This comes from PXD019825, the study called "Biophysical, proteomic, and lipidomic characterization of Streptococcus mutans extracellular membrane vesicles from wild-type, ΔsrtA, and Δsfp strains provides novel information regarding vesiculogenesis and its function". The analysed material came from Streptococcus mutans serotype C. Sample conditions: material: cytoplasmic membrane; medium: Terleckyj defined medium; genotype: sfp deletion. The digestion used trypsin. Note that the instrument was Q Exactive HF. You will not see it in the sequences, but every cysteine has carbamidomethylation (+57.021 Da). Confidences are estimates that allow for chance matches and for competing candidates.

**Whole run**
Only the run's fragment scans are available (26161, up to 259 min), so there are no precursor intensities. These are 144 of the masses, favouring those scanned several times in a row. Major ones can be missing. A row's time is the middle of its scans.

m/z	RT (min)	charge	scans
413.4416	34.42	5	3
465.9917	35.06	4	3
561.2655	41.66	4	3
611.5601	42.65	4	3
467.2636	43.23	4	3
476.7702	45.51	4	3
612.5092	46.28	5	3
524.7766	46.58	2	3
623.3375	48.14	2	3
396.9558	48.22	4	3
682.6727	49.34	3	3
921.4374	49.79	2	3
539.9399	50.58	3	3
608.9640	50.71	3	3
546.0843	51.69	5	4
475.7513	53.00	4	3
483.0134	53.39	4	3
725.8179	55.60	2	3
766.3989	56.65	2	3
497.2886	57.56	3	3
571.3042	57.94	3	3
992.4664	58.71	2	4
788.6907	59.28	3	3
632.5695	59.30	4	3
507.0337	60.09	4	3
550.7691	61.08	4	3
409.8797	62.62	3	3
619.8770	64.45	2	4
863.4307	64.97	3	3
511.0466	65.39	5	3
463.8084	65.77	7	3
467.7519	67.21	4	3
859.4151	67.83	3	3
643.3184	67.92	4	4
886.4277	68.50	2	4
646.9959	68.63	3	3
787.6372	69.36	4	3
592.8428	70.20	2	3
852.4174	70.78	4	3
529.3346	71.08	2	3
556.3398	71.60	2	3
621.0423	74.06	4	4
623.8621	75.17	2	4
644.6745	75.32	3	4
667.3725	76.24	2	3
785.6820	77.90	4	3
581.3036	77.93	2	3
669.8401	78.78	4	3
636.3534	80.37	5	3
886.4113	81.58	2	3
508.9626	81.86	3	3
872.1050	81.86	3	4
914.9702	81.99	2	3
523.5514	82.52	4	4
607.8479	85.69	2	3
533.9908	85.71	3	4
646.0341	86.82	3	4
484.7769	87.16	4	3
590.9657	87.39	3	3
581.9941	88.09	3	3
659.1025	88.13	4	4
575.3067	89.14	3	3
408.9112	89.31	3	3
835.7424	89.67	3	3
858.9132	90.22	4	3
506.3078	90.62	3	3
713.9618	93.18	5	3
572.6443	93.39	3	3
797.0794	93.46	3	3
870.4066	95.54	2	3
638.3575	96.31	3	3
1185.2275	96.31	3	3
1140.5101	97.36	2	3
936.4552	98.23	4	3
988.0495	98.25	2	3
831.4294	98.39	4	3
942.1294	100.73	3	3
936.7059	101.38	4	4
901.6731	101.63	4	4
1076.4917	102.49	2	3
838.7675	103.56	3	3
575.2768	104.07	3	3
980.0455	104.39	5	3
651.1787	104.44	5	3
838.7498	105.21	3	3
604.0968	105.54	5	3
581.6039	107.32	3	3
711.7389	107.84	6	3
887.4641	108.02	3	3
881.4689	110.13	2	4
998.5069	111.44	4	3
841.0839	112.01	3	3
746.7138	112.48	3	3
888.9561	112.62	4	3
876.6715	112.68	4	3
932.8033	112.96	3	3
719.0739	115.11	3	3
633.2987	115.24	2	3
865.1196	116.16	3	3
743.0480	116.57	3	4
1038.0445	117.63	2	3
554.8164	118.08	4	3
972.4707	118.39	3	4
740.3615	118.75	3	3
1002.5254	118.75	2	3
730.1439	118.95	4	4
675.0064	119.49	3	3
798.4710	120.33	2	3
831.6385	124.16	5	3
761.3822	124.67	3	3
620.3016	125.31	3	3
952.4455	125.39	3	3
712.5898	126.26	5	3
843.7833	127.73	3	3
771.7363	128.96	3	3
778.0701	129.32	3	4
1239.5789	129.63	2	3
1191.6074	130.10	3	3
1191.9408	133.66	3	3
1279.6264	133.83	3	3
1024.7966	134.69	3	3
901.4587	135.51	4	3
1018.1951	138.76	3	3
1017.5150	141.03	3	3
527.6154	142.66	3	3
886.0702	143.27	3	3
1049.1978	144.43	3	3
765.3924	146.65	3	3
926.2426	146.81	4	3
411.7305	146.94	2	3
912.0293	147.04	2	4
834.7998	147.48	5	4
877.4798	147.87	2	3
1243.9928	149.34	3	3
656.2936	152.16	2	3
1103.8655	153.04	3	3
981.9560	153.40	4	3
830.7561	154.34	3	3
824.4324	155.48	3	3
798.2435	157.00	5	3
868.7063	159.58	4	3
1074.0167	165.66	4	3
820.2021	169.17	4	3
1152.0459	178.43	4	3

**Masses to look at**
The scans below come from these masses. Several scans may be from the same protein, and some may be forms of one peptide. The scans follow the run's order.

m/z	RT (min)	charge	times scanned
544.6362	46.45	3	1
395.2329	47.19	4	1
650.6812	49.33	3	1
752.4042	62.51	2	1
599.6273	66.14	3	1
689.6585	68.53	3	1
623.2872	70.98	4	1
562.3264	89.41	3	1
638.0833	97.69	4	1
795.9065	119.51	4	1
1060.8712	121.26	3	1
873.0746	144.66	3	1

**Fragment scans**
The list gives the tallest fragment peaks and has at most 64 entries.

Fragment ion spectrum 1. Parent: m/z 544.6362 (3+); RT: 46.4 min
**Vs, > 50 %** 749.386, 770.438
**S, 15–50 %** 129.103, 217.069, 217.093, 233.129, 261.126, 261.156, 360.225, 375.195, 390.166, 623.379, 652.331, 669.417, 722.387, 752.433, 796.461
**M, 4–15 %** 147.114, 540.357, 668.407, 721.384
Candidates, best first:
  KQIVATEIPYEVNK, 0.99
Source protein: DNA topoisomerase 4 subunit A (parC, Q8DTW6)
Annotation: 129.103 y1-H2O, 147.114 y1, 233.129 PY-CO internal, 261.126 PY internal, 261.156 y2, 360.225 y3, 375.195 y6^2, 390.166 PYE internal, 540.357 b5, 623.379 b6-H2O, 652.331 y5, 749.386 y6, 752.433 b7-H2O, 770.438 b7

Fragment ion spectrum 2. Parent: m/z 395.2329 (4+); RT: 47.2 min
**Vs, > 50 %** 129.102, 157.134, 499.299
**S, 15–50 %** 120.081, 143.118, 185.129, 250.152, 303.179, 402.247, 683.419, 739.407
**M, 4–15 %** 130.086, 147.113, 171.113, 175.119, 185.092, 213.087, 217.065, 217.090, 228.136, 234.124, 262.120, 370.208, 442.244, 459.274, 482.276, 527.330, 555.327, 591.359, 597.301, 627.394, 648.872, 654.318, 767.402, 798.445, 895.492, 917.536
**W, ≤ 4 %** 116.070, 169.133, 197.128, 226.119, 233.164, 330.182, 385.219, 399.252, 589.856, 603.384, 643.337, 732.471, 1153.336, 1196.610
Candidates, best first:
  ALPDIRDGLKPVQR, 0.99
Source protein: DNA topoisomerase 4 subunit A (parC, Q8DTW6)
Annotation: 143.118 GL-CO internal, 157.134 a2, 169.133 PV-CO internal, 171.113 GL internal, 175.119 y1, 185.092 PD-CO internal, 185.129 b2, 197.128 PV internal, 213.087 PD internal, 228.136 VQ internal, 250.152 y4^2, 303.179 y2, 385.219 y3-NH3, 399.252 y7^2, 402.247 y3, 442.244 IRDG internal, 482.276 y4-NH3, 499.299 y4, 591.359 y10^2, 597.301 PDIRD internal, 627.394 y5, 648.872 y11^2, 654.318 PDIRDG internal, 895.492 y8-NH3

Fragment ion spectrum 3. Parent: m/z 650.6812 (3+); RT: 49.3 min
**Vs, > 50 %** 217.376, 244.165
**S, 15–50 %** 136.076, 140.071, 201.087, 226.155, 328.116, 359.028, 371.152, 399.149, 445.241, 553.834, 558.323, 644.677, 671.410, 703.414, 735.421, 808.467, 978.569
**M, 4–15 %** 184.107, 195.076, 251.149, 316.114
Candidates, best first:
  QTDAELADKGIHIISNPK, 0.90
Source protein: PsaB (psaB, Q93D92)
Annotation: 201.087 AE internal, 226.155 y2-H2O, 244.165 y2, 251.149 IH internal, 316.114 DAE internal, 328.116 b3-NH3, 399.149 b4-NH3, 445.241 y4, 553.834 y10^2, 558.323 y5, 644.677 precursor-H2O^3, 671.410 y6, 703.414 y13^2, 808.467 y7, 978.569 y9

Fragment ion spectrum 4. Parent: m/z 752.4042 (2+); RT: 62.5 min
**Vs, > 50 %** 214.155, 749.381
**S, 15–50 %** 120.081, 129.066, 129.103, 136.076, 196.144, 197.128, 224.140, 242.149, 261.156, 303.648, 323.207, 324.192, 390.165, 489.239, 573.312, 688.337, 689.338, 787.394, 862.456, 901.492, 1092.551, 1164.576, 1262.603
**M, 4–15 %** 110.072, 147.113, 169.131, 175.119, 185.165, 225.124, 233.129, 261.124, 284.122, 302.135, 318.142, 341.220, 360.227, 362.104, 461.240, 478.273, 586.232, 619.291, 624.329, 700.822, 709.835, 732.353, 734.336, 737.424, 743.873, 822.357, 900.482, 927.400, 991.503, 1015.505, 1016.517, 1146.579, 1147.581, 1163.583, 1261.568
Compared with scan 1, this peptide measures about 128.09 Da lighter. Shared peaks include that scan's y1, y2, y3 and y6.
Candidates, best first:
  QIVATEIPYEVNK, 0.99
Source protein: DNA topoisomerase 4 subunit A (parC, Q8DTW6)
Annotation: 129.103 y1-H2O, 136.076 imm. Y, 147.113 y1, 214.155 a2, 224.140 b2-H2O, 225.124 b2-NH3, 233.129 PY-CO internal, 242.149 b2, 261.124 PY internal, 261.156 y2, 284.122 ATE-H2O internal, 302.135 ATE internal, 323.207 b3-H2O, 324.192 b3-NH3, 341.220 b3, 360.227 y3, 390.165 PYE internal, 624.329 b6-H2O, 732.353 y6-NH3, 737.424 b7-H2O, 749.381 y6, 862.456 y7, 991.503 y8, 1092.551 y9, 1146.579 y10-NH3, 1147.581 y10-NH3 M+1, 1163.583 y10

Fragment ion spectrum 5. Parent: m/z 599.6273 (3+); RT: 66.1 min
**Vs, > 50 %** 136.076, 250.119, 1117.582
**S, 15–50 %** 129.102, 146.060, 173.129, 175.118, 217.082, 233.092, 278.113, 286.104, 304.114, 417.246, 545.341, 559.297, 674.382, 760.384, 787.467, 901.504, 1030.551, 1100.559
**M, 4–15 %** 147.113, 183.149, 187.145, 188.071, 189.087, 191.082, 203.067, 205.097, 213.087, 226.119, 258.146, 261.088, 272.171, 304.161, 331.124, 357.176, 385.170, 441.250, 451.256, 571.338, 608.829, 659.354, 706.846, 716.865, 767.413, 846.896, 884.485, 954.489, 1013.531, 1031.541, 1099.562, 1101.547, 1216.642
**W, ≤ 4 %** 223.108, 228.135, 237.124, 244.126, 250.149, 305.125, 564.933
Candidates, best first:
  NYSDTVSENIEKLER, 0.99
Source protein: PsaB (psaB, Q93D92)
Annotation: 136.076 imm. Y, 175.118 y1, 189.087 DT-CO internal, 203.067 SD internal, 217.082 DT internal, 228.135 NI internal, 250.119 a2, 258.146 EK internal, 261.088 b2-NH3, 278.113 b2, 286.104 SDT-H2O internal, 304.114 SDT internal, 304.161 y2, 331.124 SEN internal, 357.176 ENI internal, 417.246 y3, 451.256 y7^2, 545.341 y4, 559.297 y9^2, 608.829 y10^2, 659.354 y11^2, 674.382 y5, 716.865 y12^2, 760.384 y13^2, 787.467 y6, 884.485 y7-NH3, 901.504 y7, 1013.531 y8-NH3, 1030.551 y8, 1099.562 y9-H2O, 1100.559 y9-NH3, 1117.582 y9, 1216.642 y10

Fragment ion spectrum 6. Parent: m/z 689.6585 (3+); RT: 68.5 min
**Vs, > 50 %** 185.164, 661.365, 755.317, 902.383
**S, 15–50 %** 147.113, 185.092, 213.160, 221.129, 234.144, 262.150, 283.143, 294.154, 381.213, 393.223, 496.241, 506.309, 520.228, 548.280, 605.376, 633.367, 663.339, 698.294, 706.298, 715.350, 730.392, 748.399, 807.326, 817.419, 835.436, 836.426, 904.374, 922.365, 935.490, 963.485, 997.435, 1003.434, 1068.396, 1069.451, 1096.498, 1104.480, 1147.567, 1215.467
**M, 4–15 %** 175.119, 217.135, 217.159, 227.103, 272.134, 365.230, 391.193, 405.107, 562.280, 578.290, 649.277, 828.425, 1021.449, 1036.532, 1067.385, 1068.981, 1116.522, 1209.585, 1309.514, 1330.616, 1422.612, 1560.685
Candidates, best first:
  DRLYISSQTTFGSDDFSK, 0.99
Source protein: DUF6287 domain-containing protein (A0A0H5ATQ9)
Annotation: 147.113 y1, 234.144 y2, 272.134 b2, 381.213 y3, 496.241 y4, 548.280 b4, 633.367 a5, 661.365 b5, 698.294 y6, 730.392 b6-H2O, 748.399 b6, 755.317 y7, 817.419 b7-H2O, 835.436 b7, 902.383 y8, 935.490 a8, 963.485 b8, 1003.434 y9, 1104.480 y10, 1147.567 b10-H2O
Likely co-fragmented peptide: LVVGHVLSCEDVPETHLHLCQVDTGEEESR, 5+, precursor 689.73. Ions: 175.119 y1, 213.160 b2, 262.150 y2, 391.193 y3, 506.309 b5, 605.376 b6, 649.277 y5, 706.298 y6, 922.365 y8, 1209.585 b11, 1422.612 y12

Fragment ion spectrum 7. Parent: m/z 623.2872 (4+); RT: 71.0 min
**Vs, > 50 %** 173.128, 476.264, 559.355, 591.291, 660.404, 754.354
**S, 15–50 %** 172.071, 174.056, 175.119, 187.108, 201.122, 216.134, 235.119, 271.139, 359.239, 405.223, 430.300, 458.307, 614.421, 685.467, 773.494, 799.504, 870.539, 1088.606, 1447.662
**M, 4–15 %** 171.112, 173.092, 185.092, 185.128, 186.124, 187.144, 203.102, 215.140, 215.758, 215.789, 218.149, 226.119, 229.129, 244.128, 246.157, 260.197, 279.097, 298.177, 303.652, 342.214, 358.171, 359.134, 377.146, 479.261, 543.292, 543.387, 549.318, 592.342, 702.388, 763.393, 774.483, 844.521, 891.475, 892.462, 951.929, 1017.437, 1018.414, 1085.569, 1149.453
Candidates, best first:
  SVGNVMGNFHPHGDSSIYDAMVR, 0.99
Source protein: DNA topoisomerase 4 subunit A (parC, Q8DTW6)
Annotation: 175.119 y1, 187.108 b2, 216.134 a3, 226.119 b3-H2O, 244.128 b3, 271.139 VGN internal, 358.171 b4, 405.223 y3, 476.264 y4, 591.291 y5, 754.354 y6, 951.929 y17^2, 1447.662 y13
Likely co-fragmented peptide: SKPHVNIGTIGHVDHGKTTLTAAITTVLAR, 5+, precursor 622.55. Ions: 246.157 y2, 359.239 y3, 458.307 y4, 559.355 y5, 660.404 y6, 844.521 y8

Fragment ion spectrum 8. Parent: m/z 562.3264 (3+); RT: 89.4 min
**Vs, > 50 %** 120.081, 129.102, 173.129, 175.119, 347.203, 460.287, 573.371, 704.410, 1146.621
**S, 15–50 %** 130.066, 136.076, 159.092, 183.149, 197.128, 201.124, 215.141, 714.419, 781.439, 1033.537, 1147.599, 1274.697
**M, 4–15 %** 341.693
Candidates, best first:
  ISPIKLDDVMLITAR, 0.99
Source protein: DNA topoisomerase 4 subunit A (parC, Q8DTW6)
Annotation: 173.129 a2, 175.119 y1, 197.128 IT-H2O internal, 201.124 b2, 215.141 IT internal, 347.203 y3, 460.287 y4, 573.371 y5, 704.410 y6, 1033.537 y9, 1146.621 y10, 1274.697 y11

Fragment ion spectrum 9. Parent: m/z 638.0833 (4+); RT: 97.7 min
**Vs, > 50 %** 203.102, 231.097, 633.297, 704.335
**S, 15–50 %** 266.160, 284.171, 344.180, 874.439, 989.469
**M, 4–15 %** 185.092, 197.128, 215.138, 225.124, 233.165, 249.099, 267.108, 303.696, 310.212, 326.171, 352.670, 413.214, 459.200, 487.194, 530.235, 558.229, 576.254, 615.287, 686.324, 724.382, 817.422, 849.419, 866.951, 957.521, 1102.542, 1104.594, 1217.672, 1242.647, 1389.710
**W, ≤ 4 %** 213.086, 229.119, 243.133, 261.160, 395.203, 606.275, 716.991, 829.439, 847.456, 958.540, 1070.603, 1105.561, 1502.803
Candidates, best first:
  TELFDKIKEITELDGIAGYEHK, 0.99
Source protein: Glutamyl aminopeptidase (pepA, A0AAX1K2Q9)
Annotation: 197.128 IT-H2O internal, 203.102 a2, 213.086 b2-H2O, 215.138 IT internal, 225.124 EL-H2O internal, 229.119 LD internal, 231.097 b2, 233.165 LF-CO internal, 243.133 EL internal, 249.099 EH-H2O internal, 261.160 LF internal, 266.160 y2-H2O, 267.108 EH internal, 284.171 y2, 326.171 b3-H2O, 344.180 b3, 352.670 y6^2, 395.203 y3-H2O, 413.214 y3, 487.194 GYEH internal, 606.275 b5, 615.287 y5-H2O, 633.297 y5, 686.324 y6-H2O, 704.335 y6, 724.382 b12^2, 817.422 y7, 829.439 b7-H2O, 847.456 b7, 866.951 b15^2, 874.439 y8, 989.469 y9, 1102.542 y10, 1104.594 b9, 1217.672 b10

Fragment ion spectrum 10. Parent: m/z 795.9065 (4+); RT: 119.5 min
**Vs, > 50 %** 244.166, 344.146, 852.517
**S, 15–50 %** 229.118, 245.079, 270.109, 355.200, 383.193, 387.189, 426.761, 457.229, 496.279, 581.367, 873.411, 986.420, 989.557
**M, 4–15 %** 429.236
Candidates, best first:
  VEDIVFDGGFADKTEAESFGITPGDIIIPK, 0.60
Source protein: Glutamyl aminopeptidase (pepA, A0AAX1K2Q9), if the peptide is right
Annotation: 229.118 b2, 244.166 y2, 245.079 ED internal, 270.109 PGD internal, 344.146 b3, 383.193 PGDI internal, 426.761 y8^2, 429.236 a4, 457.229 b4, 496.279 PGDII internal, 852.517 y8

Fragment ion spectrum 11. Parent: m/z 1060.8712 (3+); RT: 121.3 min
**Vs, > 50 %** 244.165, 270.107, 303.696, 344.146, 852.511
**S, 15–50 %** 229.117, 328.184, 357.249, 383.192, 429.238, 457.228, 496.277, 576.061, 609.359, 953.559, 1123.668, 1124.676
Candidates, best first:
  VEDIVFDGGFADKTEAESFGITPGDIIIPK, 0.90
Source protein: Glutamyl aminopeptidase (pepA, A0AAX1K2Q9)
Annotation: 229.117 b2, 244.165 y2, 270.107 PGD internal, 328.184 DIV internal, 344.146 b3, 357.249 y3, 383.192 PGDI internal, 457.228 b4, 496.277 PGDII internal, 609.359 PGDIII internal, 852.511 y8, 953.559 y9, 1123.668 y11, 1124.676 y11 M+1

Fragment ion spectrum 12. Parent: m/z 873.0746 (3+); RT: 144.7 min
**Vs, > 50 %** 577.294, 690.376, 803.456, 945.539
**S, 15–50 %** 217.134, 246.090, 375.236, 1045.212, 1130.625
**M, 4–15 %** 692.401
Candidates, best first:
  MNFDEYQSETLENAAALLSDISR, 0.90
Source protein: Cystathionine beta-lyase (SMU_1475c, Q8DT89)
Annotation: 246.090 b2, 375.236 y3, 577.294 y5, 690.376 y6, 803.456 y7, 945.539 y9, 1130.625 y11

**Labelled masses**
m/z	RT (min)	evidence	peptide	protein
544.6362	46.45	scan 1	KQIVATEIPYEVNK	parC
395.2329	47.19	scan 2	ALPDIRDGLKPVQR	parC
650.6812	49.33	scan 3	QTDAELADKGIHIISNPK	psaB
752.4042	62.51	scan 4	QIVATEIPYEVNK	parC
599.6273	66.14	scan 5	NYSDTVSENIEKLER	psaB
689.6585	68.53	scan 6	DRLYISSQTTFGSDDFSK	DUF6287 domain-containing protein (A0A0H5ATQ9)
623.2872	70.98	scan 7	SVGNVMGNFHPHGDSSIYDAMVR	parC
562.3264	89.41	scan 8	ISPIKLDDVMLITAR	parC
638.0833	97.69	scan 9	TELFDKIKEITELDGIAGYEHK	pepA
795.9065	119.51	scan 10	VEDIVFDGGFADKTEAESFGITPGDIIIPK (uncertain)	pepA, if the peptide is right
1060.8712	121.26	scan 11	VEDIVFDGGFADKTEAESFGITPGDIIIPK	pepA
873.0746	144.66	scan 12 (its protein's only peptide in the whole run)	MNFDEYQSETLENAAALLSDISR	Cystathionine beta-lyase (Q8DT89) (rests on one peptide)

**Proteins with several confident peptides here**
- Scans 1, 2, 4, 7 and 8: 5 peptides of DNA topoisomerase 4 subunit A (parC, Q8DTW6). These scans cover residues 29-42, 65-87, 252-265 and 647-661 of its 818 residues.
- Scans 3 and 5: 2 peptides of PsaB (psaB, Q93D92). These scans cover residues 117-134 and 240-254 of its 898 residues.
- Scans 9 and 11: 2 peptides of Glutamyl aminopeptidase (pepA, A0AAX1K2Q9). These scans cover residues 2-23 and 135-164 of its 355 residues. Scan 10 may belong here too.